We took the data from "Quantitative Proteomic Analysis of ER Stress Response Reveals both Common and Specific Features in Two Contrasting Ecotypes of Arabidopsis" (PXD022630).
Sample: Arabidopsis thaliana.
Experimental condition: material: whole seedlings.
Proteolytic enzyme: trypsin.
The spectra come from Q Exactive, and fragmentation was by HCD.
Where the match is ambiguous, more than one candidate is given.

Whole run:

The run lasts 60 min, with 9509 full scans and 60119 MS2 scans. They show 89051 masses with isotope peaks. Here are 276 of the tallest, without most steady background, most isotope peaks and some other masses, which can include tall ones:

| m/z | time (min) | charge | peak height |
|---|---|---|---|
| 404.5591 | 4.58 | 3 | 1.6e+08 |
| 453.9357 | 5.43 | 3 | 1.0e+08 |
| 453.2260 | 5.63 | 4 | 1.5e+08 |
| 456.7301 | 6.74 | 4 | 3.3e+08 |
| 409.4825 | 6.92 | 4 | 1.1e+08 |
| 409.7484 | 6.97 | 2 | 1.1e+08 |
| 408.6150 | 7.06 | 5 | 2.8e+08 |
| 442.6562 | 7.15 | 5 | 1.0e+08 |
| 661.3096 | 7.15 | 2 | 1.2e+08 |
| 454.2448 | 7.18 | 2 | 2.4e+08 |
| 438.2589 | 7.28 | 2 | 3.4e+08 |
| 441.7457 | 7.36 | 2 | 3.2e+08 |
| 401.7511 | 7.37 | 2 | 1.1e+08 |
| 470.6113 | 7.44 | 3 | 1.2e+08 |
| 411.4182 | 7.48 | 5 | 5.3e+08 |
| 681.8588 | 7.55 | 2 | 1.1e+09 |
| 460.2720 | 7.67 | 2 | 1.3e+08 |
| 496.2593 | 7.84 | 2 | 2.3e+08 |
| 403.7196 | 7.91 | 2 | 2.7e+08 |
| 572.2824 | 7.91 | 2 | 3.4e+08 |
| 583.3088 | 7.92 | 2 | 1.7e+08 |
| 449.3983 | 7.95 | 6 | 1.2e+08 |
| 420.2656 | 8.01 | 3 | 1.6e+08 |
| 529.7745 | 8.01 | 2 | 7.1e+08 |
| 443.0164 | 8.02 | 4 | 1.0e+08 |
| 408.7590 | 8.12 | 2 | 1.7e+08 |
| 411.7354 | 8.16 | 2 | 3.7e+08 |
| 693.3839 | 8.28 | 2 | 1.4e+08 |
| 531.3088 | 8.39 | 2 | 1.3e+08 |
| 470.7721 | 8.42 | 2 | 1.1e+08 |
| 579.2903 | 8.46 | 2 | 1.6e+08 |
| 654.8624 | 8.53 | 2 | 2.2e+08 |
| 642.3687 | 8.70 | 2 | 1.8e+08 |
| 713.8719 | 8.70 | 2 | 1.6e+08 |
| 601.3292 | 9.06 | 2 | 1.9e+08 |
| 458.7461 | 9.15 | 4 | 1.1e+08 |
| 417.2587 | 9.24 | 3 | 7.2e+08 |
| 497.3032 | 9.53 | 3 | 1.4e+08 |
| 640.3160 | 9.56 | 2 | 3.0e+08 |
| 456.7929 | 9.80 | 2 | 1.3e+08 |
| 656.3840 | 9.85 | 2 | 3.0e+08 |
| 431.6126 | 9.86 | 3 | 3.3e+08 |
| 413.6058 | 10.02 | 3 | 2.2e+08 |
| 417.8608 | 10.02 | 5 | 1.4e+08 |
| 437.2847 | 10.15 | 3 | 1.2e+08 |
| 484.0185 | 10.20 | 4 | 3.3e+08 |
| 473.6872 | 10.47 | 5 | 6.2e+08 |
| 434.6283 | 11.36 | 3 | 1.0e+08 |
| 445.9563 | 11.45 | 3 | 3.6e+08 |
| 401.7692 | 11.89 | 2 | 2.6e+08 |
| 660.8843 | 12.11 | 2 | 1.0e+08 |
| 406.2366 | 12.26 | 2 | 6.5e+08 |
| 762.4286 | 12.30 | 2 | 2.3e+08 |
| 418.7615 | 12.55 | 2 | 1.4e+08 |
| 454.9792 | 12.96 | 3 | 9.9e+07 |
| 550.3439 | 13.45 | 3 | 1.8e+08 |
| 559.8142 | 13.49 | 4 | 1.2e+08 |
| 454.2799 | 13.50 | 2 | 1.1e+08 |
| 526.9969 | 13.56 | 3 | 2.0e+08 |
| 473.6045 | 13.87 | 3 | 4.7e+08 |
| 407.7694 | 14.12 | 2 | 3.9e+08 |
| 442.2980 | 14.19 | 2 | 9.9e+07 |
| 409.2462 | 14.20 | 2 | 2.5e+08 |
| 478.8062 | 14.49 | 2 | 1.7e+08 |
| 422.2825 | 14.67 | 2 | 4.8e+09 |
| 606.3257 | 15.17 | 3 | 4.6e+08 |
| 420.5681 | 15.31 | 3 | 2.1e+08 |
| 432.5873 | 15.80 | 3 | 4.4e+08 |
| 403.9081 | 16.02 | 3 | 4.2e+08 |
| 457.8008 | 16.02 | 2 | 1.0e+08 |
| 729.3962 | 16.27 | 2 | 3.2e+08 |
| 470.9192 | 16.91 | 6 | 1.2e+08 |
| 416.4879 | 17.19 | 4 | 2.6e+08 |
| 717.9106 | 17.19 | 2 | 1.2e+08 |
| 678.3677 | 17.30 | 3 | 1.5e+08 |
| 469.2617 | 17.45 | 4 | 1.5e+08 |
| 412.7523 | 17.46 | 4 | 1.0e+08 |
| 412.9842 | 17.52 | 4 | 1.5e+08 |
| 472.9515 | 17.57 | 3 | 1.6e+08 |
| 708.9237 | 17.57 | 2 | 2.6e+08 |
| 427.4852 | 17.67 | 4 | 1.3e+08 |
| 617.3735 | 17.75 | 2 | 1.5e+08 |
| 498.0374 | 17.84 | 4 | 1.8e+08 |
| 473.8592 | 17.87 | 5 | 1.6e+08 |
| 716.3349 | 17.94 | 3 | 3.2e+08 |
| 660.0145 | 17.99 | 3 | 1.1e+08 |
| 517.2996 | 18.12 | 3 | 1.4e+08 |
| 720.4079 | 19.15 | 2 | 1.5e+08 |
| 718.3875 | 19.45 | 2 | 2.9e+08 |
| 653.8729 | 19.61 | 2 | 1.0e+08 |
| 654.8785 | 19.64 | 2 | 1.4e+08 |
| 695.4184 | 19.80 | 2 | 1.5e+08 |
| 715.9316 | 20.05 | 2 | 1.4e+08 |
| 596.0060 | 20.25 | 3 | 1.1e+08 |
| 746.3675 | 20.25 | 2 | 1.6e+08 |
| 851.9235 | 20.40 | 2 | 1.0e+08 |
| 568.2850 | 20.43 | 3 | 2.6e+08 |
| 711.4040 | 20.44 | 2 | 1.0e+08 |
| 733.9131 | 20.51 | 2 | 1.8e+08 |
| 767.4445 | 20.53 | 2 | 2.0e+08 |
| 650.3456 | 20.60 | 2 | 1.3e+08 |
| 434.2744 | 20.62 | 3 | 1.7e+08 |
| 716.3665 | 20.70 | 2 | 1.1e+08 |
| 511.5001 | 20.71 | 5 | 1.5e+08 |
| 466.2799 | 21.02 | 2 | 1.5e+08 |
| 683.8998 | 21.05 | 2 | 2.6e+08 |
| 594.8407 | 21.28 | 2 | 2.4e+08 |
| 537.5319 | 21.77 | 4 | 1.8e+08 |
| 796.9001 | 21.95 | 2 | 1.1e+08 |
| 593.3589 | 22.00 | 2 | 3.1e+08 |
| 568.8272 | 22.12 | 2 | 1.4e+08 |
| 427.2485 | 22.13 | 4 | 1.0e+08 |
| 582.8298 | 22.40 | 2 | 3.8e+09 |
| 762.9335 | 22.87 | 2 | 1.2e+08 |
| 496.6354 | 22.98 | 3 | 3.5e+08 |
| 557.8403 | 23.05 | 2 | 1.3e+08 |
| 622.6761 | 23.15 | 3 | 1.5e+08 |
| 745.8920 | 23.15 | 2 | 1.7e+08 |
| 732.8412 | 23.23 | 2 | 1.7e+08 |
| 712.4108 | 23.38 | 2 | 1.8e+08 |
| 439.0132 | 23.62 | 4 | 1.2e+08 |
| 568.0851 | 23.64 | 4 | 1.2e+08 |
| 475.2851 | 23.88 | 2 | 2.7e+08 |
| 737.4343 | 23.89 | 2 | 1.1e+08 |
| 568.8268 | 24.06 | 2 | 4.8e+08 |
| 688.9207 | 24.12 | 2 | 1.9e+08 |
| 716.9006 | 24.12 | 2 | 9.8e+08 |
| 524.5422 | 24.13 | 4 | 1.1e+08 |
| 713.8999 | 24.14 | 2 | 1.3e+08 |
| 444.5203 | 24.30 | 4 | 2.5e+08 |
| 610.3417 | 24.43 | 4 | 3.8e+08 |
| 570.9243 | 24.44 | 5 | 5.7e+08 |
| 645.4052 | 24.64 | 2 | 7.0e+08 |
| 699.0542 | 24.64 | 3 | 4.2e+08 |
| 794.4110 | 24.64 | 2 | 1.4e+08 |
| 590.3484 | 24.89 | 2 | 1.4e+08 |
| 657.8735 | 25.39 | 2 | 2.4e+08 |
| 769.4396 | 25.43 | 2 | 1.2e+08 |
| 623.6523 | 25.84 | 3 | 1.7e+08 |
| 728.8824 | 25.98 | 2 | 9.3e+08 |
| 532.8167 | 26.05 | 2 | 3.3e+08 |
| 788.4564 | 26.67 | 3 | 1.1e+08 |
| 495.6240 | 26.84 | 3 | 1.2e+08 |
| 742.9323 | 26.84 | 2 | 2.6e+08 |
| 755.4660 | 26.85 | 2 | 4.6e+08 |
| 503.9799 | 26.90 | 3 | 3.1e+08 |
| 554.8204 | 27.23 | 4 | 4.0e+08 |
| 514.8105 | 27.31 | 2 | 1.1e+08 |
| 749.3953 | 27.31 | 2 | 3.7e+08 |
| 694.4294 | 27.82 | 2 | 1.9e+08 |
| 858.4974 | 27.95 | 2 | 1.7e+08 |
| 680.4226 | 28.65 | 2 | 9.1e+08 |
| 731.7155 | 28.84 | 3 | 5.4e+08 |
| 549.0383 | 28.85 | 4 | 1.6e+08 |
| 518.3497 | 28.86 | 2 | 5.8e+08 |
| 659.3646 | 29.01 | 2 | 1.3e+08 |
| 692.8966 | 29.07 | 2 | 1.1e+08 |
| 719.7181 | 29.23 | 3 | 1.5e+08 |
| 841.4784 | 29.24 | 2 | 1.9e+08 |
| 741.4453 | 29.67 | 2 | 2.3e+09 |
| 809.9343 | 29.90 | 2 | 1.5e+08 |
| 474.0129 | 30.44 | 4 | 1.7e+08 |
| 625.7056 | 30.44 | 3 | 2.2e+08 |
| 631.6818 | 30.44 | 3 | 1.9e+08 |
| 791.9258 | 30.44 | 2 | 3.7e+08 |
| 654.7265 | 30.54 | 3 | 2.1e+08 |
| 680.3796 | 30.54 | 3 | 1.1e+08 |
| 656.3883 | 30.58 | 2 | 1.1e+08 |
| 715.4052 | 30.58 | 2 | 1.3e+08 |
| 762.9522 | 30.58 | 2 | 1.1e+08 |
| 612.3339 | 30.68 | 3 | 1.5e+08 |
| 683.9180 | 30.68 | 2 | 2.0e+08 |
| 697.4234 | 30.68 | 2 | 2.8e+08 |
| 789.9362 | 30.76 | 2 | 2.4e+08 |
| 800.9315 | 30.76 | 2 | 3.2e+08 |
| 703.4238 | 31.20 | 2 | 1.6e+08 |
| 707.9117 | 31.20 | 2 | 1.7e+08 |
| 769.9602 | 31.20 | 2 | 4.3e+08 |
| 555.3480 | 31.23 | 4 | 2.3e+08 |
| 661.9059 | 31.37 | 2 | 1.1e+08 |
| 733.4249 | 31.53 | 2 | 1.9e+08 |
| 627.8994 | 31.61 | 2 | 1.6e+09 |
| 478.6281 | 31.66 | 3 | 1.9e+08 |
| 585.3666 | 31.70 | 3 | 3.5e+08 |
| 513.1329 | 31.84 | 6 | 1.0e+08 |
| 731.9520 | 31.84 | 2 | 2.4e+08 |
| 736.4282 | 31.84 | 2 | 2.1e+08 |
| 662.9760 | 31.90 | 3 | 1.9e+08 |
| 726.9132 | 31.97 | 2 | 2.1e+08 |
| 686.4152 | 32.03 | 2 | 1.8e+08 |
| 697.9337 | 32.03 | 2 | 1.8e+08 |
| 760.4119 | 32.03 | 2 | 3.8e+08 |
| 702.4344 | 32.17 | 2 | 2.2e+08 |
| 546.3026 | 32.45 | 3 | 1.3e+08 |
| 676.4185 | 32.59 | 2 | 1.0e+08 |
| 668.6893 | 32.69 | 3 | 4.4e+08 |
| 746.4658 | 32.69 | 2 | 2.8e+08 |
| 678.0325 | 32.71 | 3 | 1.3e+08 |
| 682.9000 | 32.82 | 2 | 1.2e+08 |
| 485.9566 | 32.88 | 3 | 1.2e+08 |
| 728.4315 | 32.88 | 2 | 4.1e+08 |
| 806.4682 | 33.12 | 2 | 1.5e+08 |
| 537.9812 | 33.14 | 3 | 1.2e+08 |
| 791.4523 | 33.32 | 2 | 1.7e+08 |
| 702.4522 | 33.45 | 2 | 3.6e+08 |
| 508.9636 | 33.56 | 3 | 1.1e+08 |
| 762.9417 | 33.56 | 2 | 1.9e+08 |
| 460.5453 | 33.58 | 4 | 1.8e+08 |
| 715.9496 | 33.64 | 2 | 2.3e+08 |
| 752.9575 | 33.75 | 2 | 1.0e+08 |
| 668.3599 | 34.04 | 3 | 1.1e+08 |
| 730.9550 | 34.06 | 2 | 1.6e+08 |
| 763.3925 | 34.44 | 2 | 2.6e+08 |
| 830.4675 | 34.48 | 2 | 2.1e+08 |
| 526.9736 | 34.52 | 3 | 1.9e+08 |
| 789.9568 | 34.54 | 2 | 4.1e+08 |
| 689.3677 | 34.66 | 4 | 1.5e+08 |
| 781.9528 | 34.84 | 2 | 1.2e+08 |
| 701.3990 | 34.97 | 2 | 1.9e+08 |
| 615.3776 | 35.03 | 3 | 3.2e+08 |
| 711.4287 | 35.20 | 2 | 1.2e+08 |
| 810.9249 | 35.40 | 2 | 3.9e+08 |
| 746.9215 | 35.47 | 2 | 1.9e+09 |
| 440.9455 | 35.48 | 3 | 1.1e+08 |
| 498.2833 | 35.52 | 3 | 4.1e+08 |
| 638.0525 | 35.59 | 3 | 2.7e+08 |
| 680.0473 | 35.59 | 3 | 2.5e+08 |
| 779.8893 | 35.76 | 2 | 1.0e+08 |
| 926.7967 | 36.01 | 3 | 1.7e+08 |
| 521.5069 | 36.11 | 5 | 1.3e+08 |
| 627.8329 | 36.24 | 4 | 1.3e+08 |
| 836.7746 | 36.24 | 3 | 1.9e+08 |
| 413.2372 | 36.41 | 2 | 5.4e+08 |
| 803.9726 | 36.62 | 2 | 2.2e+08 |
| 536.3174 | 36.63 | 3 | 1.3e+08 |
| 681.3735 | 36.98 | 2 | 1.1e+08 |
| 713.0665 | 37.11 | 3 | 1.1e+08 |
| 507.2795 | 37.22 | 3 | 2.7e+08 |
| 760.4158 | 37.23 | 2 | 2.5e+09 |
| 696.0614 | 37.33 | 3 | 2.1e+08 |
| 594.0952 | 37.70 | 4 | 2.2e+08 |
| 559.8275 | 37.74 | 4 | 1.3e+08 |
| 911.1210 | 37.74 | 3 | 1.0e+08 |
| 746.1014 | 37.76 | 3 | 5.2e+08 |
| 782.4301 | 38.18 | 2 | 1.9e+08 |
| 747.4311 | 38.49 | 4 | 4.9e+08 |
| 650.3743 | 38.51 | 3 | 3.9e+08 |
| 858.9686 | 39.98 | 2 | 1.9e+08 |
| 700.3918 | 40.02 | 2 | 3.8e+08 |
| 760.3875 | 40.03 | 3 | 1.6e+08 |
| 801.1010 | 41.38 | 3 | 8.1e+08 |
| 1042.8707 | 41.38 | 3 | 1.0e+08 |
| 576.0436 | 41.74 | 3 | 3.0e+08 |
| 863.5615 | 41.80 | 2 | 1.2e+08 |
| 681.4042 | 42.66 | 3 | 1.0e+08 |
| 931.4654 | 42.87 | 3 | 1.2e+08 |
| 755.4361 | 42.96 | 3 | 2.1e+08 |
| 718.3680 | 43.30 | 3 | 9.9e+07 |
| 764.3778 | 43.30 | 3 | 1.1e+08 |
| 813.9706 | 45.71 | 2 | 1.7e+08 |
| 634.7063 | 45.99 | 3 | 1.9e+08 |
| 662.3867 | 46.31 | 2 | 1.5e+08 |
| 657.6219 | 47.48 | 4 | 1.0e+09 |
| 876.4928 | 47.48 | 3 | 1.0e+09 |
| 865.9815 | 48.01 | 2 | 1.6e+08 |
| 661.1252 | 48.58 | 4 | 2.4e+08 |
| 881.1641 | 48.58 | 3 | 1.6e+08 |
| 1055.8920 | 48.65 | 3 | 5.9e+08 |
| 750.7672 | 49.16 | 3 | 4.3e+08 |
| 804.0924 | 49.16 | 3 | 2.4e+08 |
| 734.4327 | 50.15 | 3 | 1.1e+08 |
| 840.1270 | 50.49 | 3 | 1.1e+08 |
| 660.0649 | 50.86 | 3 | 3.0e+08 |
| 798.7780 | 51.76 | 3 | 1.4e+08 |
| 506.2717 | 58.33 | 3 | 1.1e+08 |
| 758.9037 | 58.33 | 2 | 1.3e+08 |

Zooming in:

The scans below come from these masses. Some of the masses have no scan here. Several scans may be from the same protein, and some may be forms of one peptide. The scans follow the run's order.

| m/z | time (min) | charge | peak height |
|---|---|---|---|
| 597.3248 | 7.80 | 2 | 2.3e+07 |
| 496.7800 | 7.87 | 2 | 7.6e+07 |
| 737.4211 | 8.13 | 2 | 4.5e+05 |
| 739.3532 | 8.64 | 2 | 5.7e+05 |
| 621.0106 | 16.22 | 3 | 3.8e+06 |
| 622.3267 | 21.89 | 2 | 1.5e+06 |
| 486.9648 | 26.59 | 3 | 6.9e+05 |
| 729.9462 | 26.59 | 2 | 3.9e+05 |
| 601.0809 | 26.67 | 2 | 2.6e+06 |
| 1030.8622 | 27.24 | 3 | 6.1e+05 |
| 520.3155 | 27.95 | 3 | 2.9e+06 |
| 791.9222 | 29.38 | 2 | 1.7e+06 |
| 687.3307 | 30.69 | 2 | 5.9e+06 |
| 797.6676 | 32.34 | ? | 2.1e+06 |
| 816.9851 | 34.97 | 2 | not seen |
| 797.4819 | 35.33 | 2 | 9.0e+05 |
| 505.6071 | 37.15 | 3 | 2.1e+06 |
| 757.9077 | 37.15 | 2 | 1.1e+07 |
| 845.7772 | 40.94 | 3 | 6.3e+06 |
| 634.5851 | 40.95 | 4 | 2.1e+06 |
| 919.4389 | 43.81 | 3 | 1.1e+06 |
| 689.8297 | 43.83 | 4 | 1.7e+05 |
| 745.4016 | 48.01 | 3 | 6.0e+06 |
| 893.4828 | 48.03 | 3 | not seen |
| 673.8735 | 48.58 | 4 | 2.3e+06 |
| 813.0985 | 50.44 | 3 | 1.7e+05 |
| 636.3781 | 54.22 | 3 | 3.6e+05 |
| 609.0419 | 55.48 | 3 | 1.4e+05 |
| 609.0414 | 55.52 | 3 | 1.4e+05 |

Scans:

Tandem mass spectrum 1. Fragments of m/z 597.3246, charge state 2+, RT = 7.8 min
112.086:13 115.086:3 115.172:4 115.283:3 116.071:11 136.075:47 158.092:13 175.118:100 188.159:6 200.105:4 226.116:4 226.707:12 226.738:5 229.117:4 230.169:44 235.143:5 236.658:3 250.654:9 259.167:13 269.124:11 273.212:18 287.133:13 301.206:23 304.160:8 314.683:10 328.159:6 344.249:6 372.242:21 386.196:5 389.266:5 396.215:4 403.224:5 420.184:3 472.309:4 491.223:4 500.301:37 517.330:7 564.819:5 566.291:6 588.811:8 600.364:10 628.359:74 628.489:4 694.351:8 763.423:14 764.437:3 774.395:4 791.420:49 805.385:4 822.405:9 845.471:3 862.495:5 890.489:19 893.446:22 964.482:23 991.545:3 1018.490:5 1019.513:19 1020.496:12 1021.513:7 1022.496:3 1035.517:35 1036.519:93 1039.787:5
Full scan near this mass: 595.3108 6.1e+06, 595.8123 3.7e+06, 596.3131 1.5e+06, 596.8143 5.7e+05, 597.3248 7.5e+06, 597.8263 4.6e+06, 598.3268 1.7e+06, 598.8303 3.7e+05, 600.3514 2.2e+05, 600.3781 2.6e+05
Peak assignments:
m/z 175.118: y1
m/z 628.359: b4
m/z 791.420: b5
m/z 136.075: immonium Y
m/z 230.169: whole tag
m/z 500.301: b3
m/z 301.206: b1
m/z 893.446: y7
m/z 372.242: b2
m/z 890.489: b6
m/z 273.212: a1
m/z 763.423: a5
m/z 287.133: y2-NH3
m/z 112.086: immonium R-NH3
m/z 158.092: y1-NH3
m/z 600.364: a4
m/z 822.405: y6
m/z 694.351: y5
m/z 304.160: y2
m/z 588.811: parent-NH3++
m/z 566.291: y4
m/z 328.159: internal-AQQ
m/z 344.249: a2
m/z 403.224: y3
m/z 862.495: a6
m/z 491.223: internal-AQQY
m/z 229.117: internal-VE
m/z 774.395: b5-NH3
m/z 805.385: y6-NH3
m/z 472.309: a3
m/z 200.105: internal-AQ
m/z 764.437: a5 isotope
m/z 420.184: internal-QQY
Likeliest peptide: [+229.1629]-AAQQYVER, very high, 99%

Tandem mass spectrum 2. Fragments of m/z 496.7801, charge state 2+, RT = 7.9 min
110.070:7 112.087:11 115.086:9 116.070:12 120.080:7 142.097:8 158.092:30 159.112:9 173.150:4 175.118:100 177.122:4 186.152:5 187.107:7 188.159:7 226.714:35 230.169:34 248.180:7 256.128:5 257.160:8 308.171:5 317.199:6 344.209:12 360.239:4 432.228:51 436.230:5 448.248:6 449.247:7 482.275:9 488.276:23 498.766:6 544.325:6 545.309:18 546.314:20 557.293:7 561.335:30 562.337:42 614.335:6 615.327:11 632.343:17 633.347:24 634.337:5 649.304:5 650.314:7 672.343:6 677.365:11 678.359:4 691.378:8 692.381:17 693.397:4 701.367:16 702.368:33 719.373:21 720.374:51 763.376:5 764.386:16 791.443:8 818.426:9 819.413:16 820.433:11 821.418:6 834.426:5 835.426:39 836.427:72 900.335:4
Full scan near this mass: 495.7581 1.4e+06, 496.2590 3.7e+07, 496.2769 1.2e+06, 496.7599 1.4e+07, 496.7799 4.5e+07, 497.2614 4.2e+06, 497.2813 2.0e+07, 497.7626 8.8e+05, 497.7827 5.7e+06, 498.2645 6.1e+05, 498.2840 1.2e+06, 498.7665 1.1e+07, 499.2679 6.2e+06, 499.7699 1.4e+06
Peak assignments:
m/z 175.118: y1
m/z 432.228: b2
m/z 230.169: whole tag
m/z 158.092: y1-NH3
m/z 561.335: y5
m/z 719.373: b5
m/z 545.309: b3
m/z 632.343: b4
m/z 701.367: b5-H2O
m/z 112.087: immonium R-NH3
m/z 691.378: a5
m/z 257.160: y2-NH3
m/z 448.248: y4
m/z 317.199: b1
m/z 614.335: b4-H2O
Likeliest peptide: [+229.1629]-SDISSVR, very high, 99%

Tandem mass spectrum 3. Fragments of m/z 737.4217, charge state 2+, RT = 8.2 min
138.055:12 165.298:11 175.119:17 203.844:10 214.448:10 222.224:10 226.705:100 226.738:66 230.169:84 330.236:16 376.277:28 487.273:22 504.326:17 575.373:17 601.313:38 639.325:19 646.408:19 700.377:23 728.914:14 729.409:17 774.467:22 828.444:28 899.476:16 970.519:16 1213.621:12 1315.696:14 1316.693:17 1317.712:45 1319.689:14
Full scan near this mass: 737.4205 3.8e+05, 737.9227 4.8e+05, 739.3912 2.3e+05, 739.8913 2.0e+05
Peak assignments:
m/z 230.169: whole tag
m/z 601.313: b4
m/z 828.444: b6
m/z 376.277: y1
m/z 700.377: b5
m/z 774.467: y5
m/z 487.273: b3
m/z 646.408: y4
m/z 575.373: y3
m/z 504.326: y2
m/z 729.409: parent-NH3++ isotope
m/z 970.519: b8
m/z 899.476: b7
m/z 330.236: a2
m/z 728.914: parent-NH3++
Likeliest peptide: [+229.1629]-GAENVQAAQK[+229.1629], very high, 99%

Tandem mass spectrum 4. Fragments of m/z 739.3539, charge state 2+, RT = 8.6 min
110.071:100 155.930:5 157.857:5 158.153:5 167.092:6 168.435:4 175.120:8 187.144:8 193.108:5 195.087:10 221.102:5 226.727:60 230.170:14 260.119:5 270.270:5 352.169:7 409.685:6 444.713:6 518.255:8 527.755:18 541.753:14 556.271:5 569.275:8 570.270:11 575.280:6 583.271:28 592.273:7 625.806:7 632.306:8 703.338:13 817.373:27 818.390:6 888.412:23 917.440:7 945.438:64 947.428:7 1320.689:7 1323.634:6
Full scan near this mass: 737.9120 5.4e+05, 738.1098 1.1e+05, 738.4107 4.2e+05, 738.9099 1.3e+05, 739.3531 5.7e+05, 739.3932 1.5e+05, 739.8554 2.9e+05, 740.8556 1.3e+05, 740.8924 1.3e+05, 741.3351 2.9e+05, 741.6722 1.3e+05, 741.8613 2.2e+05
Peak assignments:
m/z 110.071: immonium H
m/z 945.438: b8
m/z 583.271: b10-H2O++
m/z 817.373: b6
m/z 888.412: b7
m/z 541.753: b9++
m/z 230.170: whole tag
m/z 703.338: b5
m/z 195.087: internal-GH
m/z 632.306: b4
m/z 518.255: b2
m/z 917.440: a8
m/z 592.273: b10++
m/z 575.280: b3
m/z 818.390: b6 isotope
m/z 167.092: internal-GH-CO
Likeliest peptide: [+229.1629]-C[+57.0215]QGGANAGHTIY, very high, 99%

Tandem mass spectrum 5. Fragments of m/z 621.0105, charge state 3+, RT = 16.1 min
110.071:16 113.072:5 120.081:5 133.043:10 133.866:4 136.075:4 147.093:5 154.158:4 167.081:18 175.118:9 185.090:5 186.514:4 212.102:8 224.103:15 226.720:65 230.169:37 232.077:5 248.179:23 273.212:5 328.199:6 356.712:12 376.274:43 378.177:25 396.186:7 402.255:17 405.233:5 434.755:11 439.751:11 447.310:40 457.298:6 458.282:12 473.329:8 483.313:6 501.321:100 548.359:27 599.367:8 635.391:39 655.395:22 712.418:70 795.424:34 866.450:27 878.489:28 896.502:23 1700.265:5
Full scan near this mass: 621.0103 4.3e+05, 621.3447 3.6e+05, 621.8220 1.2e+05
Peak assignments:
m/z 501.321: b3
m/z 712.418: b6
m/z 376.274: y1
m/z 447.310: y2
m/z 635.391: y4
m/z 230.169: whole tag
m/z 795.424: y5
m/z 878.489: b8-H2O
m/z 866.450: y6
m/z 548.359: y3
m/z 896.502: b8
m/z 655.395: b5
m/z 167.081: internal-PS-H2O
m/z 402.255: b2
m/z 133.043: immonium C(cam)
m/z 212.102: internal-PGG
m/z 473.329: a3
m/z 396.186: internal-PGGPS
m/z 483.313: b3-H2O
m/z 232.077: internal-AC[+57.0215]
m/z 185.090: internal-PS
m/z 273.212: a1
Likeliest peptide: [+229.1629]-ATVPGGPSVAC[+57.0215]STAK[+229.1629], very high, 99%

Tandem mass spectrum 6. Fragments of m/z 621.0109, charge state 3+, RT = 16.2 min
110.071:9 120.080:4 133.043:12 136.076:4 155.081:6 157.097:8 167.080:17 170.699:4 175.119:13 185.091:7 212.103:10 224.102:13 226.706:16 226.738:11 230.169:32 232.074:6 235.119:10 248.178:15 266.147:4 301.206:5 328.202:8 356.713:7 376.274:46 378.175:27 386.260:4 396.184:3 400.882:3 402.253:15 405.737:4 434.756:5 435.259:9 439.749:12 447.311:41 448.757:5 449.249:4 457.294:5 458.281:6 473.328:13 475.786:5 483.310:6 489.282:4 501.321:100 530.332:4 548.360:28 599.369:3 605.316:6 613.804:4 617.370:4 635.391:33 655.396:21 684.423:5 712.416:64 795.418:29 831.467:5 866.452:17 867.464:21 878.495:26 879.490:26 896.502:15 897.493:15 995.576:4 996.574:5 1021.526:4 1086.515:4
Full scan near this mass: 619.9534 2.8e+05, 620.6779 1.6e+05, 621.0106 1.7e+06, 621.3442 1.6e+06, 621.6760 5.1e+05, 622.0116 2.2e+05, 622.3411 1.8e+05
The same precursor as scan 5 and at about the same time. Shared peaks include that scan's b6, b8, y1, y2, y3, y4, y5 and y6.
Peak assignments:
m/z 501.321: b3
m/z 712.416: b6
m/z 376.274: y1
m/z 447.311: y2
m/z 635.391: y4
m/z 230.169: whole tag
m/z 795.418: y5
m/z 548.360: y3
m/z 879.490: b8-H2O isotope
m/z 878.495: b8-H2O
m/z 655.396: b5
m/z 866.452: y6
m/z 167.080: internal-PS-H2O
m/z 897.493: b8 isotope
m/z 896.502: b8
m/z 402.253: b2
m/z 473.328: a3
m/z 133.043: immonium C(cam)
m/z 212.103: internal-PGG
m/z 157.097: internal-PS-CO
m/z 185.091: internal-PS
m/z 155.081: internal-PG
m/z 232.074: internal-AC[+57.0215]
m/z 483.310: b3-H2O
m/z 301.206: b1
m/z 684.423: a6
m/z 995.576: b9
m/z 396.184: internal-PGGPS
Likeliest peptide: [+229.1629]-ATVPGGPSVAC[+57.0215]STAK[+229.1629], very high, 99%

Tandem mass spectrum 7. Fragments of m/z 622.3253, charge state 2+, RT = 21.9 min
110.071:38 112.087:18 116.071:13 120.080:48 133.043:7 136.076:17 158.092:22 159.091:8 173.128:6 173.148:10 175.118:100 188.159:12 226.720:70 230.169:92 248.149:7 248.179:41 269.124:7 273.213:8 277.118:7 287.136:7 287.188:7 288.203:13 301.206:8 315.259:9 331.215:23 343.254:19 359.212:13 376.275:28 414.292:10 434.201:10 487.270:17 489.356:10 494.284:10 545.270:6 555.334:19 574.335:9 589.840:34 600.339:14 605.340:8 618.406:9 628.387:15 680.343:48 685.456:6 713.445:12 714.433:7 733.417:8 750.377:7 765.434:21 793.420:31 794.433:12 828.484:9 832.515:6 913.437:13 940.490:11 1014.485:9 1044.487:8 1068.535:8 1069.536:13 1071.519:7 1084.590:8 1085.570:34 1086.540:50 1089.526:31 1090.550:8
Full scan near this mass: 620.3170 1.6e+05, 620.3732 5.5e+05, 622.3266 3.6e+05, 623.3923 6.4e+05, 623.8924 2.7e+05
Peak assignments:
m/z 175.118: y1
m/z 230.169: whole tag
m/z 680.343: b4
m/z 120.080: immonium F
m/z 793.420: b5
m/z 331.215: b1
m/z 158.092: y1-NH3
m/z 765.434: a5
m/z 112.087: immonium R-NH3
m/z 136.076: immonium Y
m/z 913.437: y7
m/z 1069.536: b7
m/z 794.433: b5 isotope
m/z 940.490: b6
m/z 434.201: y3-NH3
m/z 494.284: b2
m/z 750.377: y6
m/z 287.136: y2-NH3
Likeliest peptide: [+229.1629]-TYEGLFER, very high, 99%

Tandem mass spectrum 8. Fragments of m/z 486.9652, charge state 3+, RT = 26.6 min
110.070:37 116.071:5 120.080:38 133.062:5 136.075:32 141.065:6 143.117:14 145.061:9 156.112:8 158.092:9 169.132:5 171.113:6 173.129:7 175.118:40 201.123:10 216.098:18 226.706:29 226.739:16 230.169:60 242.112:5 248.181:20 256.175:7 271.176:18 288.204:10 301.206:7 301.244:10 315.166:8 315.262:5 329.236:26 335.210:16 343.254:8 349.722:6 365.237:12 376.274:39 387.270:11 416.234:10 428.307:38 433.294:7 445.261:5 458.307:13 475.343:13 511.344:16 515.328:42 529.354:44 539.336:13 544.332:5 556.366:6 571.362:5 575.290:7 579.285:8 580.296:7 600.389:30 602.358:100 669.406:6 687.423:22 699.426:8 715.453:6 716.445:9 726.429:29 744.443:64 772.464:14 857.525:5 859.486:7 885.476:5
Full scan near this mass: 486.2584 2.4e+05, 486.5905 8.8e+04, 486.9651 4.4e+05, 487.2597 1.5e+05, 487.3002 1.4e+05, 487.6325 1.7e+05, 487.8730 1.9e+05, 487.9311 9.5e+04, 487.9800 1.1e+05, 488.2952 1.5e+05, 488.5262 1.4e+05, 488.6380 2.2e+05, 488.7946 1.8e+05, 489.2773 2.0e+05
Peak assignments:
m/z 602.358: y6
m/z 744.443: b6
m/z 230.169: whole tag
m/z 529.354: b3
m/z 515.328: y5
m/z 175.118: y1
m/z 428.307: b2
m/z 600.389: b4
m/z 726.429: b6-H2O
m/z 329.236: b1
m/z 687.423: b5
m/z 216.098: internal-ASG
m/z 271.176: y2-NH3
m/z 511.344: b3-H2O
m/z 772.464: y8
m/z 143.117: internal-GL-CO
m/z 458.307: y4
m/z 387.270: y3
m/z 201.123: internal-VT
m/z 288.204: y2
m/z 301.244: a1
m/z 716.445: a6
m/z 158.092: y1-NH3
m/z 145.061: internal-SG
m/z 315.166: internal-GLSG
m/z 859.486: y9
m/z 173.129: internal-VT-CO
m/z 669.406: b5-H2O
m/z 171.113: internal-GL
m/z 715.453: y7
m/z 857.525: b7
Likeliest peptide: [+229.1629]-VVTASGLSGAVIR, very high, 99%

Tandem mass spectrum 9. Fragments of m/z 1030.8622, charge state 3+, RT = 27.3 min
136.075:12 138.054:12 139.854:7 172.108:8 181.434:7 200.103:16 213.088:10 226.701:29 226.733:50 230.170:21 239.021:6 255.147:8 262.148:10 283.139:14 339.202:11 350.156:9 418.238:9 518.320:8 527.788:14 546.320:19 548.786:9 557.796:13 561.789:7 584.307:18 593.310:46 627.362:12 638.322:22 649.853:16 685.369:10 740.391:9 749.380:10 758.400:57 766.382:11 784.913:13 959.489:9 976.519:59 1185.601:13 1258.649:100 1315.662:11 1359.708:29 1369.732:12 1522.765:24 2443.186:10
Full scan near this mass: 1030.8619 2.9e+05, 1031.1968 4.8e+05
Peak assignments:
m/z 1258.649: y12
m/z 976.519: y9
m/z 758.400: b5
m/z 593.310: b10++
m/z 1359.708: y13
m/z 1522.765: y14
m/z 638.322: y6
m/z 230.170: whole tag
m/z 546.320: b3
m/z 584.307: b10-H2O++
m/z 200.103: internal-AQ
m/z 649.853: b11++
m/z 283.139: internal-PGQ
m/z 784.913: b14++
m/z 557.796: b9++
m/z 1185.601: b10
m/z 1369.732: b12
m/z 627.362: internal-GK[+229.1629]PD
m/z 136.075: immonium Y
m/z 766.382: y7
m/z 339.202: internal-QPI
m/z 213.088: internal-PD
m/z 262.148: y2
m/z 685.369: b12++
m/z 418.238: y4
m/z 959.489: y9-NH3
m/z 548.786: b9-H2O++
m/z 740.391: b5-H2O
m/z 172.108: y3-H2O++
m/z 518.320: a3
Likeliest peptide: MGK[+229.1629]PDPSTAALAQAYTPGQPIQGYGVSR, very high, 99%

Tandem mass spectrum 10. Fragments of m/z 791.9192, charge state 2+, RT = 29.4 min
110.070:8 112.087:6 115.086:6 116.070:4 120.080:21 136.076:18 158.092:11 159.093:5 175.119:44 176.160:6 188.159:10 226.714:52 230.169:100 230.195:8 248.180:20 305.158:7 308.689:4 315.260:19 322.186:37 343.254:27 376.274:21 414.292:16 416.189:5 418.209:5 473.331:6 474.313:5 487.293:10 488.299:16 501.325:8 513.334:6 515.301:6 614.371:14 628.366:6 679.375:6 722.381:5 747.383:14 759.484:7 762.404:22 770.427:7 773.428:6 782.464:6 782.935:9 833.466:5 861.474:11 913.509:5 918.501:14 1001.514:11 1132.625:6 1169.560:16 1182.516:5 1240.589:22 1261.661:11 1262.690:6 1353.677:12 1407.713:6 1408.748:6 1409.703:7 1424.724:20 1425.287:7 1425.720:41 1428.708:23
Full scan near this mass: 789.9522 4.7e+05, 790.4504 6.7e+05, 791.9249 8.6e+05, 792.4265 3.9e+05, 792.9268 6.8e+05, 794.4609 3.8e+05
Peak assignments:
m/z 230.169: whole tag
m/z 175.119: y1
m/z 322.186: y2
m/z 343.254: b1
m/z 762.404: b5
m/z 1240.589: y11
m/z 120.080: immonium F
m/z 315.260: a1
m/z 1169.560: y10
m/z 414.292: b2
m/z 918.501: b7
m/z 158.092: y1-NH3
m/z 1261.661: b10
m/z 861.474: b6
m/z 1001.514: b8-H2O
m/z 782.935: parent-H2O++
m/z 501.325: b3
m/z 305.158: y2-NH3
m/z 112.087: immonium R-NH3
m/z 1408.748: b11
m/z 473.331: a3
m/z 1132.625: b9
m/z 833.466: a6
m/z 722.381: y6
Likeliest peptide: [+229.1629]-LASTC[+57.0215]VGTLEFR, very high, 99%

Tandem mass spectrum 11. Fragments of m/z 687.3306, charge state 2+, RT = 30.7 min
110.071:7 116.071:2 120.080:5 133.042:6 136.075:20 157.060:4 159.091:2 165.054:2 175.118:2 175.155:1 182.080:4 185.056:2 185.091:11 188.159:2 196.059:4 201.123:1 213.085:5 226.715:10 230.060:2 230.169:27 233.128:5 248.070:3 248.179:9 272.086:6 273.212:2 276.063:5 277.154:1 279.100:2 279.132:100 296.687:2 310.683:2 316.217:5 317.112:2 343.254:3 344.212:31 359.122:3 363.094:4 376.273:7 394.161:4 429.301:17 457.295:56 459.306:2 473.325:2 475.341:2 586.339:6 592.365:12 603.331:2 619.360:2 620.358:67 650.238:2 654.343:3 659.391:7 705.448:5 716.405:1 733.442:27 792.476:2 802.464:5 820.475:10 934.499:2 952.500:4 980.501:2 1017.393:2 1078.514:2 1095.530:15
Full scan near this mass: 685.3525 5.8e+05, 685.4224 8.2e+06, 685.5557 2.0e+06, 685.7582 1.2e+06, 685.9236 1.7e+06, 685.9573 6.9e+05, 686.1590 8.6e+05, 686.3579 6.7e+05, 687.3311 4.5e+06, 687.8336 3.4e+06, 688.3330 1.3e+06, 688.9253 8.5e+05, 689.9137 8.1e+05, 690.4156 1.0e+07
Peak assignments:
m/z 279.132: y2
m/z 620.358: b3
m/z 457.295: b2
m/z 344.212: b1
m/z 733.442: b4
m/z 230.169: whole tag
m/z 136.075: immonium Y
m/z 429.301: a2
m/z 1095.530: b7
m/z 592.365: a3
m/z 185.091: internal-DP-CO
m/z 820.475: b5
m/z 133.042: immonium C(cam)
m/z 316.217: a1
m/z 213.085: internal-DP
m/z 705.448: a4
m/z 276.063: internal-C[+57.0215]D
m/z 802.464: b5-H2O
m/z 363.094: internal-SC[+57.0215]D
m/z 182.080: y1
m/z 952.500: a6
m/z 394.161: y3
m/z 248.070: internal-SC[+57.0215]
m/z 230.060: internal-SC[+57.0215]-H2O
m/z 980.501: b6
m/z 603.331: b3-NH3
m/z 792.476: a5
m/z 277.154: internal-LY
m/z 201.123: internal-LS
Likeliest peptide: [+229.1629]-NLYLSC[+57.0215]DPY, very high, 99%

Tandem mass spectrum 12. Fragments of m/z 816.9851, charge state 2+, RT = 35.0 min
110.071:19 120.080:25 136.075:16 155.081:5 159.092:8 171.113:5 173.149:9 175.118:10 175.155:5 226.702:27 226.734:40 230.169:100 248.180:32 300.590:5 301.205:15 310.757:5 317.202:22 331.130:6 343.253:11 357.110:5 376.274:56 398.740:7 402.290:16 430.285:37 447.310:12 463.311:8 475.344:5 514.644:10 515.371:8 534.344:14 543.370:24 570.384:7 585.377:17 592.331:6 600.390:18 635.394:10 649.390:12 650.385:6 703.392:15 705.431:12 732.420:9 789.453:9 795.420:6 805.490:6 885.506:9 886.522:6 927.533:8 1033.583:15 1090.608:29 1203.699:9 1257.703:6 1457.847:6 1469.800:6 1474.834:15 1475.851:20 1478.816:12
Peak assignments:
m/z 230.169: whole tag
m/z 376.274: y1
m/z 430.285: b2
m/z 1090.608: y9
m/z 543.370: b3
m/z 317.202: b1
m/z 600.390: b4
m/z 402.290: a2
m/z 1033.583: y8
m/z 534.344: y3
m/z 447.310: y2
m/z 635.394: y4
m/z 1203.699: y10
m/z 885.506: b7
m/z 515.371: a3
m/z 805.490: y6
m/z 1257.703: b11
m/z 650.385: y11-NH3++
m/z 886.522: b7 isotope
Likeliest peptide: [+229.1629]-SLLGPMGLTSAK[+229.1629], very high, 99%

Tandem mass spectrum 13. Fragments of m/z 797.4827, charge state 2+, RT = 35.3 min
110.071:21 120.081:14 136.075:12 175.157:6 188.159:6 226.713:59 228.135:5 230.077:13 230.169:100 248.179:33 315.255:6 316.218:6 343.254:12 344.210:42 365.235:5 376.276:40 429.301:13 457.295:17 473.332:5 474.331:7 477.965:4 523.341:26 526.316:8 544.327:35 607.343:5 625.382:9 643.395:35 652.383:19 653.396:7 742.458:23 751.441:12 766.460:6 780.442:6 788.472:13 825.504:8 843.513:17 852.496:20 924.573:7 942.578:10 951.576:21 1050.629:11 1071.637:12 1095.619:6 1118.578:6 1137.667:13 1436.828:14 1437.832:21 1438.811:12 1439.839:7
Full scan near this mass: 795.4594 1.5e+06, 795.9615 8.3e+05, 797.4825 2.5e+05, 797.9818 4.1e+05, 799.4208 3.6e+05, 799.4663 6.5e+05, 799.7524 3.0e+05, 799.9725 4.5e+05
Peak assignments:
m/z 230.169: whole tag
m/z 344.210: b1
m/z 376.276: y1
m/z 544.327: b3
m/z 643.395: b4
m/z 523.341: y2
m/z 742.458: b5
m/z 951.576: y6
m/z 852.496: y5
m/z 652.383: y3
m/z 843.513: b6
m/z 457.295: b2
m/z 120.081: immonium F
m/z 429.301: a2
m/z 788.472: parent-H2O++
m/z 1137.667: y8
m/z 751.441: y4
m/z 1071.637: b8
m/z 1050.629: y7
m/z 942.578: b7
m/z 625.382: b4-H2O
m/z 825.504: b6-H2O
m/z 526.316: b3-H2O
m/z 653.396: y3 isotope
m/z 924.573: b7-H2O
m/z 316.218: a1
Likeliest peptide: [+229.1629]-NLSVVTVEFK[+229.1629], very high, 99%

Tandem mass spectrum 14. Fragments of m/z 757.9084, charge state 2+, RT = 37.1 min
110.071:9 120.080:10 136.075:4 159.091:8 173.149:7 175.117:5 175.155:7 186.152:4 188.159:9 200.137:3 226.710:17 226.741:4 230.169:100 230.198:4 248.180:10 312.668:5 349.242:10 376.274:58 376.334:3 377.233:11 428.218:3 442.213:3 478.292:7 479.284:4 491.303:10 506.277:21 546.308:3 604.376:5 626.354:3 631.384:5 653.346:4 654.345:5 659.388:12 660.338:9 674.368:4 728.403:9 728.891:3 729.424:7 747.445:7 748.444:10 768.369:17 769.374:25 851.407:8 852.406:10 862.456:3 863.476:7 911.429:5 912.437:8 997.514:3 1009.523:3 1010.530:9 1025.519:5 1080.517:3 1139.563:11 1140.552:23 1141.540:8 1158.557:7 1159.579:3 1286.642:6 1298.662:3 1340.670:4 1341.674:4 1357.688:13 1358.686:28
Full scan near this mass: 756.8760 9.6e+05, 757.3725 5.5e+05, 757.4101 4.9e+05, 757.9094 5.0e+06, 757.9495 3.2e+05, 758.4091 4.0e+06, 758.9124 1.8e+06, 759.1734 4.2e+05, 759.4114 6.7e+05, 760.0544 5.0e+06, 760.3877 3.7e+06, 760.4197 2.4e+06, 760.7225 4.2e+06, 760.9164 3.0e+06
Peak assignments:
m/z 230.169: whole tag
m/z 376.274: y1
m/z 506.277: b2
m/z 377.233: b1
m/z 1139.563: b7
m/z 349.242: a1
m/z 120.080: immonium F
m/z 478.292: a2
m/z 604.376: y3
m/z 911.429: b5
m/z 653.346: b3
m/z 1009.523: y6
m/z 862.456: y5
Likeliest peptide: [+229.1629]-FEFEEEVK[+229.1629], high, 85%; else anything else, very low, 15%

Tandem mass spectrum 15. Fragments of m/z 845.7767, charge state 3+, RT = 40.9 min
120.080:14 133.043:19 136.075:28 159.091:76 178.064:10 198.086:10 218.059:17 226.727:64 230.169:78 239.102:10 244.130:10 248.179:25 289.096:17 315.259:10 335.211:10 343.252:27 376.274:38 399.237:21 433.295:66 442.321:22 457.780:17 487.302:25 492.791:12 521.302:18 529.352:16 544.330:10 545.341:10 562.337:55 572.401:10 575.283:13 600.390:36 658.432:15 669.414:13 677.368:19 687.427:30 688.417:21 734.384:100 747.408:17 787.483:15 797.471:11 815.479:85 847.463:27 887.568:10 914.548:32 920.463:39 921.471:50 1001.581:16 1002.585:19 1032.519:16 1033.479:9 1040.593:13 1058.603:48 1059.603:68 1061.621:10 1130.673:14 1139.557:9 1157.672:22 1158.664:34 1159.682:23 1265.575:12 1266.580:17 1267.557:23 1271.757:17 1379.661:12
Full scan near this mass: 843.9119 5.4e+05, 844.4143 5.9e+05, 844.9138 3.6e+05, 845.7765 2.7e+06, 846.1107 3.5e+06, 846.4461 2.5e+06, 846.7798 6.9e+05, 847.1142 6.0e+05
Peak assignments:
m/z 734.384: y5
m/z 815.479: b6
m/z 230.169: whole tag
m/z 159.091: immonium W
m/z 433.295: y2
m/z 562.337: y3
m/z 1058.603: b9
m/z 920.463: y6
m/z 376.274: y1
m/z 600.390: b4
m/z 914.548: b7
m/z 687.427: b5
m/z 343.252: b1
m/z 487.302: b3
m/z 1157.672: b10
m/z 1002.585: b8 isotope
m/z 677.368: y4
m/z 133.043: immonium C(cam)
m/z 289.096: internal-C[+57.0215]Q
m/z 218.059: internal-GC[+57.0215]
m/z 1266.580: y9 isotope
m/z 1001.581: b8
m/z 787.483: a6
m/z 669.414: b5-H2O
m/z 1040.593: b9-H2O
m/z 1265.575: y9
m/z 797.471: b6-H2O
m/z 544.330: y3-H2O
m/z 315.259: a1
m/z 244.130: internal-VSG
m/z 572.401: a4
Likeliest peptide: [+229.1629]-IGSLSQVSGVLGC[+57.0215]QWGDEGK[+229.1629], very high, 99%

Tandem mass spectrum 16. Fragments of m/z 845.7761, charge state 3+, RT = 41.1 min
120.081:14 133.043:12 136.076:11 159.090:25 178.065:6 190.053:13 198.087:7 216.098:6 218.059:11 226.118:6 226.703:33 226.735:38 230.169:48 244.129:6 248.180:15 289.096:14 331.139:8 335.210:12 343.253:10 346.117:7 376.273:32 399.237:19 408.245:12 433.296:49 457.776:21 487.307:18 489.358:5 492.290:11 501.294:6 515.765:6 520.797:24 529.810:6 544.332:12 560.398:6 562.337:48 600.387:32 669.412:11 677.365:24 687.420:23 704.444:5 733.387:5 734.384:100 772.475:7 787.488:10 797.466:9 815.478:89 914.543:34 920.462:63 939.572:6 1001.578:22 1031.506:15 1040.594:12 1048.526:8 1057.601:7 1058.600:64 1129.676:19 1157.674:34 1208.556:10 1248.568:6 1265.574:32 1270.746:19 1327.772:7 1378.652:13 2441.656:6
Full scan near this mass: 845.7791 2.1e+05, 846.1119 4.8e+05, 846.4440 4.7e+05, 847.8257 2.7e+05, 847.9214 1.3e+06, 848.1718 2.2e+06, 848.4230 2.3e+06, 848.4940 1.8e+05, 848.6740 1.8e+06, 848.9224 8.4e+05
The same precursor as scan 15 and at about the same time. Shared peaks include scan 15's b10, y1, y2, y3, y4, y5, y6 and y9.
Peak assignments:
m/z 734.384: y5
m/z 815.478: b6
m/z 1058.600: b9
m/z 920.462: y6
m/z 433.296: y2
m/z 230.169: whole tag
m/z 562.337: y3
m/z 914.543: b7
m/z 1157.674: b10
m/z 1265.574: y9
m/z 600.387: b4
m/z 376.273: y1
m/z 159.090: immonium W
m/z 677.365: y4
m/z 687.420: b5
m/z 1001.578: b8
m/z 1270.746: b11
m/z 1129.676: a10
m/z 487.307: b3
m/z 1031.506: y7-NH3
m/z 289.096: internal-C[+57.0215]Q
m/z 1378.652: y10
m/z 544.332: y3-H2O
m/z 133.043: immonium C(cam)
m/z 1040.594: b9-H2O
m/z 669.412: b5-H2O
m/z 218.059: internal-GC[+57.0215]
m/z 343.253: b1
m/z 787.488: a6
m/z 1208.556: y8
m/z 797.466: b6-H2O
m/z 331.139: internal-LGC[+57.0215]
m/z 1048.526: y7
m/z 198.087: internal-SQ-H2O
m/z 346.117: internal-GC[+57.0215]Q
m/z 1327.772: b12
m/z 515.765: y7-H2O++
m/z 226.118: internal-VSG-H2O
m/z 244.129: internal-VSG
m/z 216.098: internal-SQ
Likeliest peptide: [+229.1629]-IGSLSQVSGVLGC[+57.0215]QWGDEGK[+229.1629], very high, 99%

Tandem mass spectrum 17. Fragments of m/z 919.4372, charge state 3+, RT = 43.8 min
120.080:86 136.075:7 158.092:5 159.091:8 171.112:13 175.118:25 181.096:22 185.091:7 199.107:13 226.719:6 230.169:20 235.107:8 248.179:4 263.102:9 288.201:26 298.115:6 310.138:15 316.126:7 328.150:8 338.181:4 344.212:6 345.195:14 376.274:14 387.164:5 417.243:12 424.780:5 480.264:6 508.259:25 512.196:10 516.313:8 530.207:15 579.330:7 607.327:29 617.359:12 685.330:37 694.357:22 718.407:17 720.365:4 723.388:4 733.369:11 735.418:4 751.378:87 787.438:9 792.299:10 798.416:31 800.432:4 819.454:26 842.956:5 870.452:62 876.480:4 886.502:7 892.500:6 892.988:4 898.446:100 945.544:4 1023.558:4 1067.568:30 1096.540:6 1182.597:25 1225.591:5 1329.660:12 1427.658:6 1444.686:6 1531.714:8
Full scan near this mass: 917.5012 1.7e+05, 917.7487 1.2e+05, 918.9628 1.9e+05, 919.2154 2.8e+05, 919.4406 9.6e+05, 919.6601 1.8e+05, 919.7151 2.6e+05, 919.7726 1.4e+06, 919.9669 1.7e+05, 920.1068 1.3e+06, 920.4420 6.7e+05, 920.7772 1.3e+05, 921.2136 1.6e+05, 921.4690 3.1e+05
Peak assignments:
m/z 898.446: b6
m/z 751.378: b5
m/z 120.080: immonium F
m/z 870.452: a6
m/z 1067.568: y9
m/z 607.327: b3
m/z 288.201: y2
m/z 819.454: y7
m/z 1182.597: y10
m/z 508.259: b2
m/z 175.118: y1
m/z 694.357: b4
m/z 181.096: internal-PT-H2O
m/z 230.169: whole tag
m/z 718.407: y6
m/z 530.207: internal-PTESD
m/z 310.138: internal-PTE-H2O
m/z 345.195: b1
m/z 171.112: internal-PT-CO
m/z 199.107: internal-PT
m/z 417.243: y3
m/z 1329.660: y11
m/z 617.359: y5
m/z 733.369: b5-H2O
m/z 263.102: internal-DF
m/z 1531.714: y13
m/z 235.107: internal-DF-CO
m/z 328.150: internal-PTE
m/z 516.313: y4
m/z 136.075: immonium Y
m/z 579.330: a3
m/z 1427.658: b11
m/z 1444.686: y12
m/z 1096.540: b8
m/z 480.264: a2
m/z 1225.591: b9
m/z 158.092: y1-NH3
m/z 723.388: a5
Likeliest peptide: [+229.1629]-DYVSGFPTESDFDFTTTTVELR, very high, 99%

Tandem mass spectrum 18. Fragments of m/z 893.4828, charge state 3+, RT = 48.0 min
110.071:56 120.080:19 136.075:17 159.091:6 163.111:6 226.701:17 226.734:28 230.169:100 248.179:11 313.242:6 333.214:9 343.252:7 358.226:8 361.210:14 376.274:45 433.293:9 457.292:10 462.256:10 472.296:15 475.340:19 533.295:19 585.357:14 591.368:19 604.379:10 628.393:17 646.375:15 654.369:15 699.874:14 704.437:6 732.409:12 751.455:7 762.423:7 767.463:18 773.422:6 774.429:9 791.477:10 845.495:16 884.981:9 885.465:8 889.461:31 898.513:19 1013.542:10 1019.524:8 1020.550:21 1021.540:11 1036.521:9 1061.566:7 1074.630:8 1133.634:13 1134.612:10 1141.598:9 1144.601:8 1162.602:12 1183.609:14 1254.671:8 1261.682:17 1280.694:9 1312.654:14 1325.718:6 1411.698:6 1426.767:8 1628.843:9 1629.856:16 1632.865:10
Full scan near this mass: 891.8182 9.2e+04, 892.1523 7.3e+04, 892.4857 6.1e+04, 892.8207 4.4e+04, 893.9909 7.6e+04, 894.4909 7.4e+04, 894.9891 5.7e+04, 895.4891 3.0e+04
Peak assignments:
m/z 230.169: whole tag
m/z 110.071: immonium H
m/z 376.274: y1
m/z 1020.550: y7
m/z 591.368: y3
m/z 120.080: immonium F
m/z 136.075: immonium Y
m/z 1261.682: b9
m/z 845.495: b5
m/z 472.296: b2
m/z 699.874: b10++
m/z 1133.634: y8
m/z 732.409: b4
m/z 1162.602: b8
m/z 1021.540: y7 isotope
m/z 791.477: y5
m/z 1134.612: a8
m/z 1280.694: y9
m/z 1144.601: b8-H2O
m/z 1061.566: b7
m/z 343.252: b1
m/z 704.437: y4
Likeliest peptide: [+229.1629]-LEPYITDTVHFINDSISQK[+229.1629], very high, 99%

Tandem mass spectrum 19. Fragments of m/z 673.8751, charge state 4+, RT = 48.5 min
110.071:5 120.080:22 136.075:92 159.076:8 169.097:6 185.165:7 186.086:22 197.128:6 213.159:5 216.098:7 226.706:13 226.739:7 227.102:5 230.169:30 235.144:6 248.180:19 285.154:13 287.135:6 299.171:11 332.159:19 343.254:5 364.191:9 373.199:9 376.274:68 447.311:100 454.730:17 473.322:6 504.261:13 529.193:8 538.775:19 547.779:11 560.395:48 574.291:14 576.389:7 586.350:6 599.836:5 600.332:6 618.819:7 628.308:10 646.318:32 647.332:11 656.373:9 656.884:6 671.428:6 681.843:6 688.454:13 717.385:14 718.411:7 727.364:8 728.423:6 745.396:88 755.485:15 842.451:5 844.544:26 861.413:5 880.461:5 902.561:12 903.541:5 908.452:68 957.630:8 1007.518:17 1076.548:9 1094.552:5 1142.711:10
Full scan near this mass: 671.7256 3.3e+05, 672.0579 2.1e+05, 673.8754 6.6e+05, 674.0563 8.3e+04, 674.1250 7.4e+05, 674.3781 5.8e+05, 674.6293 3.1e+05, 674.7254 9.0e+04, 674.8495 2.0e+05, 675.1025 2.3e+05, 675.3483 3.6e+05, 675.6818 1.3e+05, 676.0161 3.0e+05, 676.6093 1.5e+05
Peak assignments:
m/z 447.311: y2
m/z 136.075: immonium Y
m/z 745.396: b5
m/z 908.452: b6
m/z 376.274: y1
m/z 560.395: y3
m/z 646.318: b4
m/z 230.169: whole tag
m/z 844.544: y6
m/z 186.086: internal-GQ
m/z 1007.518: b7
m/z 717.385: a5
m/z 285.154: internal-VGQ
m/z 688.454: y4
m/z 299.171: internal-GQL
m/z 647.332: b4 isotope
m/z 628.308: b4-H2O
m/z 1142.711: y9
m/z 1076.548: b8-H2O
m/z 364.191: internal-TVY
m/z 957.630: y7
m/z 159.076: internal-SA
m/z 185.165: internal-LV-CO
m/z 216.098: internal-ASG
m/z 287.135: internal-AASG
m/z 671.428: y4-NH3
m/z 880.461: a6
m/z 213.159: internal-LV
m/z 1094.552: b8
Likeliest peptide: [+229.1629]-EGETVYVSAASGAVGQLVGQLAK[+229.1629], very high, 99%

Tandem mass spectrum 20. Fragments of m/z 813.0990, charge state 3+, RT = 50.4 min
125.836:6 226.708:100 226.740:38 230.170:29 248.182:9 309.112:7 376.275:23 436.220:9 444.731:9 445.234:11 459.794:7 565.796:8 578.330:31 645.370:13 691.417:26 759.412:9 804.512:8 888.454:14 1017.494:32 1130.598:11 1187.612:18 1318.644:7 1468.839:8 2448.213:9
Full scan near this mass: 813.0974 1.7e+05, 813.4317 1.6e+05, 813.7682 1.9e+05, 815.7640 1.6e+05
Peak assignments:
m/z 1017.494: b7
m/z 578.330: y3
m/z 230.170: whole tag
m/z 691.417: y4
m/z 376.275: y1
m/z 1187.612: b9
m/z 888.454: b6
m/z 645.370: b4
m/z 1130.598: b8
m/z 759.412: b5
m/z 804.512: y5
m/z 1318.644: b10
Likeliest peptide: [+229.1629]-TSNLNEELGMVDTILSDK[+229.1629], very high, 99%

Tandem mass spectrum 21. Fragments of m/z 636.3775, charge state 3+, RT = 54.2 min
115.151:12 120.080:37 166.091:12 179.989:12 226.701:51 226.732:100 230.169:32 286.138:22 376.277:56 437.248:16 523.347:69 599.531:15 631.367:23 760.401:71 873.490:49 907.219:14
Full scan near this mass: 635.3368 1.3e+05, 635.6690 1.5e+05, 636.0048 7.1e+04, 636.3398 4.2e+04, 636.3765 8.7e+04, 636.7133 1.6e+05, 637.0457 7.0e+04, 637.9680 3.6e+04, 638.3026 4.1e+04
Peak assignments:
m/z 760.401: b5
m/z 523.347: y2
m/z 376.277: y1
m/z 873.490: b6
m/z 120.080: immonium F
m/z 230.169: whole tag
m/z 631.367: b4
m/z 286.138: internal-LGD
Likeliest peptide: [+229.1629]-QSSVELLGDLLFK[+229.1629], high, 90%

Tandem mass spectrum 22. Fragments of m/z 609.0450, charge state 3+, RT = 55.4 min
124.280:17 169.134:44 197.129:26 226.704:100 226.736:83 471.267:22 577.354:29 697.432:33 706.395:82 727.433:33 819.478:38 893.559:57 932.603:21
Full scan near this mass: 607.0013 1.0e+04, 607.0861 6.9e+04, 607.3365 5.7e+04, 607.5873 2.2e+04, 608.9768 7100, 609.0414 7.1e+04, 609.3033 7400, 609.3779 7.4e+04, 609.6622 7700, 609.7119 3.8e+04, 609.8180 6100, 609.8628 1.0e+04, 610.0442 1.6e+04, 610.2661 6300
Peak assignments:
m/z 706.395: b4
m/z 893.559: y8
m/z 169.134: internal-PV-CO
m/z 819.478: b5
m/z 697.432: y6
m/z 577.354: b3
m/z 197.129: internal-PV
m/z 471.267: y4
Likeliest peptide: [+229.1629]-YALELLPVILPQAR, high, 90%

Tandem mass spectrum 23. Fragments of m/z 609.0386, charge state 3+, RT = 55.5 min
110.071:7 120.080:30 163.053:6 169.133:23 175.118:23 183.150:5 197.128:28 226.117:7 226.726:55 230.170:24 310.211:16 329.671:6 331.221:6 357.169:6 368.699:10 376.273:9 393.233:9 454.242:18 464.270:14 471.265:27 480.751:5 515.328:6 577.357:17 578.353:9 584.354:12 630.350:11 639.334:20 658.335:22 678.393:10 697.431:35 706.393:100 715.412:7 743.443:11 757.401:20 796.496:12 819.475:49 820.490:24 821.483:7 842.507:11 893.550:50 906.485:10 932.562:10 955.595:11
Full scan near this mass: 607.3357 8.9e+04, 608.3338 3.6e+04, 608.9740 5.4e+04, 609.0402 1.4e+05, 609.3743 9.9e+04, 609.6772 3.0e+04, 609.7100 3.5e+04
Same precursor as scan 22 and at about the same time. Recurring here: scan 22's b3, b4, b5, y4, y6 and y8.
Peak assignments:
m/z 706.393: b4
m/z 893.550: y8
m/z 819.475: b5
m/z 697.431: y6
m/z 197.128: internal-PV
m/z 471.265: y4
m/z 230.170: whole tag
m/z 820.490: b5 isotope
m/z 175.118: y1
m/z 169.133: internal-PV-CO
m/z 454.242: y4-NH3
m/z 577.357: b3
m/z 310.211: internal-LPV
m/z 464.270: b2
m/z 796.496: y7
m/z 584.354: y5
m/z 678.393: a4
m/z 932.562: b6
m/z 393.233: b1
m/z 578.353: b3 isotope
m/z 226.117: internal-PQ
m/z 821.483: b5 2nd isotope
Likeliest peptide: [+229.1629]-YALELLPVILPQAR, very high, 99%

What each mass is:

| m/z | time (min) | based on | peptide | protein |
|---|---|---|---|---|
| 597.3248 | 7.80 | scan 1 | [+229.1629]-AAQQYVER | PURA |
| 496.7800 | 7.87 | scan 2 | [+229.1629]-SDISSVR | PURA |
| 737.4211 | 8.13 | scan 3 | [+229.1629]-GAENVQAAQK[+229.1629] | ILA |
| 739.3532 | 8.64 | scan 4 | [+229.1629]-C[+57.0215]QGGANAGHTIY | PURA |
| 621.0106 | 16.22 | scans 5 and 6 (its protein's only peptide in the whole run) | [+229.1629]-ATVPGGPSVAC[+57.0215]STAK[+229.1629] | asparagine synthase (glutamine-hydrolyzing) (A0A7G2FCI8) (rests on one peptide) |
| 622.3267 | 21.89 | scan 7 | [+229.1629]-TYEGLFER | ILA |
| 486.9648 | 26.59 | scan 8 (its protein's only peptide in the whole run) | [+229.1629]-VVTASGLSGAVIR | Peroxisomal membrane 22 kDa (Mpv17/PMP22) family protein (A0A178UCS7) (rests on one peptide) |
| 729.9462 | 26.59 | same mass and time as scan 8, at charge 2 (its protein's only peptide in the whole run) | [+229.1629]-VVTASGLSGAVIR | Peroxisomal membrane 22 kDa (Mpv17/PMP22) family protein (A0A178UCS7) (rests on one peptide) |
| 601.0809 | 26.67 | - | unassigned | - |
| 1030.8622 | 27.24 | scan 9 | MGK[+229.1629]PDPSTAALAQAYTPGQPIQGYGVSR | AER |
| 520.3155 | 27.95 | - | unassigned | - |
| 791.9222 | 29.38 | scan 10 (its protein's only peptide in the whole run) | [+229.1629]-LASTC[+57.0215]VGTLEFR | NDA1 (or a close relative) (rests on one peptide) |
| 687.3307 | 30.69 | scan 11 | [+229.1629]-NLYLSC[+57.0215]DPY | AER (or a close relative) |
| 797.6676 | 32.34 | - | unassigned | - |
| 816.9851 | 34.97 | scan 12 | [+229.1629]-SLLGPMGLTSAK[+229.1629] | ILA |
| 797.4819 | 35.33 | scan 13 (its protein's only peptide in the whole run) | [+229.1629]-NLSVVTVEFK[+229.1629] | hypothetical protein (A0A7G2EWN0) (rests on one peptide) |
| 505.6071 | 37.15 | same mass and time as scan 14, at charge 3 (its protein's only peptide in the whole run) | [+229.1629]-FEFEEEVK[+229.1629] | DUF2470 domain-containing protein (F4J2F8) (rests on one peptide) |
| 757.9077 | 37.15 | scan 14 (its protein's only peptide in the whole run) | [+229.1629]-FEFEEEVK[+229.1629] | DUF2470 domain-containing protein (F4J2F8) (rests on one peptide) |
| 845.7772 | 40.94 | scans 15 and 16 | [+229.1629]-IGSLSQVSGVLGC[+57.0215]QWGDEGK[+229.1629] | PURA |
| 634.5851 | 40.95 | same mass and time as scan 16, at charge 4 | [+229.1629]-IGSLSQVSGVLGC[+57.0215]QWGDEGK[+229.1629] | PURA |
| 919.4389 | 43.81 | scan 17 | [+229.1629]-DYVSGFPTESDFDFTTTTVELR | AER |
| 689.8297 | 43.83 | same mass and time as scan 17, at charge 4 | [+229.1629]-DYVSGFPTESDFDFTTTTVELR | AER |
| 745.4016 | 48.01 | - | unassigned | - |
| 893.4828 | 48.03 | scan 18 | [+229.1629]-LEPYITDTVHFINDSISQK[+229.1629] | PURA |
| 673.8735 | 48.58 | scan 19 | [+229.1629]-EGETVYVSAASGAVGQLVGQLAK[+229.1629] | AER |
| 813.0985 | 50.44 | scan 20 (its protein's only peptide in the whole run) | [+229.1629]-TSNLNEELGMVDTILSDK[+229.1629] | ALA10 (or a close relative) (rests on one peptide) |
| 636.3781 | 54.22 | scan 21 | [+229.1629]-QSSVELLGDLLFK[+229.1629] | ILA |
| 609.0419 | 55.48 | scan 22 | [+229.1629]-YALELLPVILPQAR | ILA |
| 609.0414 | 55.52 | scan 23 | [+229.1629]-YALELLPVILPQAR | ILA |

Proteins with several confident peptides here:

- Scans 1, 2, 4, 15, 16 and 18: 5 peptides of Adenylosuccinate synthetase, chloroplastic (PURA, Q96529). These scans cover residues 62-81, 98-109, 262-280, 445-451 and 459-466 of its 490 residues.
- Scans 3, 7, 12, 21, 22 and 23: 5 peptides of Protein ILITYHIA (ILA, F4I893). These scans cover residues 402-415, 815-826, 1058-1065, 1861-1873 and 2658-2667 of its 2696 residues.
- Scans 9, 11, 17 and 19: 4 peptides of NADPH-dependent oxidoreductase 2-alkenal reductase (AER, Q39172). These scans cover residues 12-33, 45-53, 58-85 and 155-177 of its 345 residues. 1 of the peptides could also come from a close relative.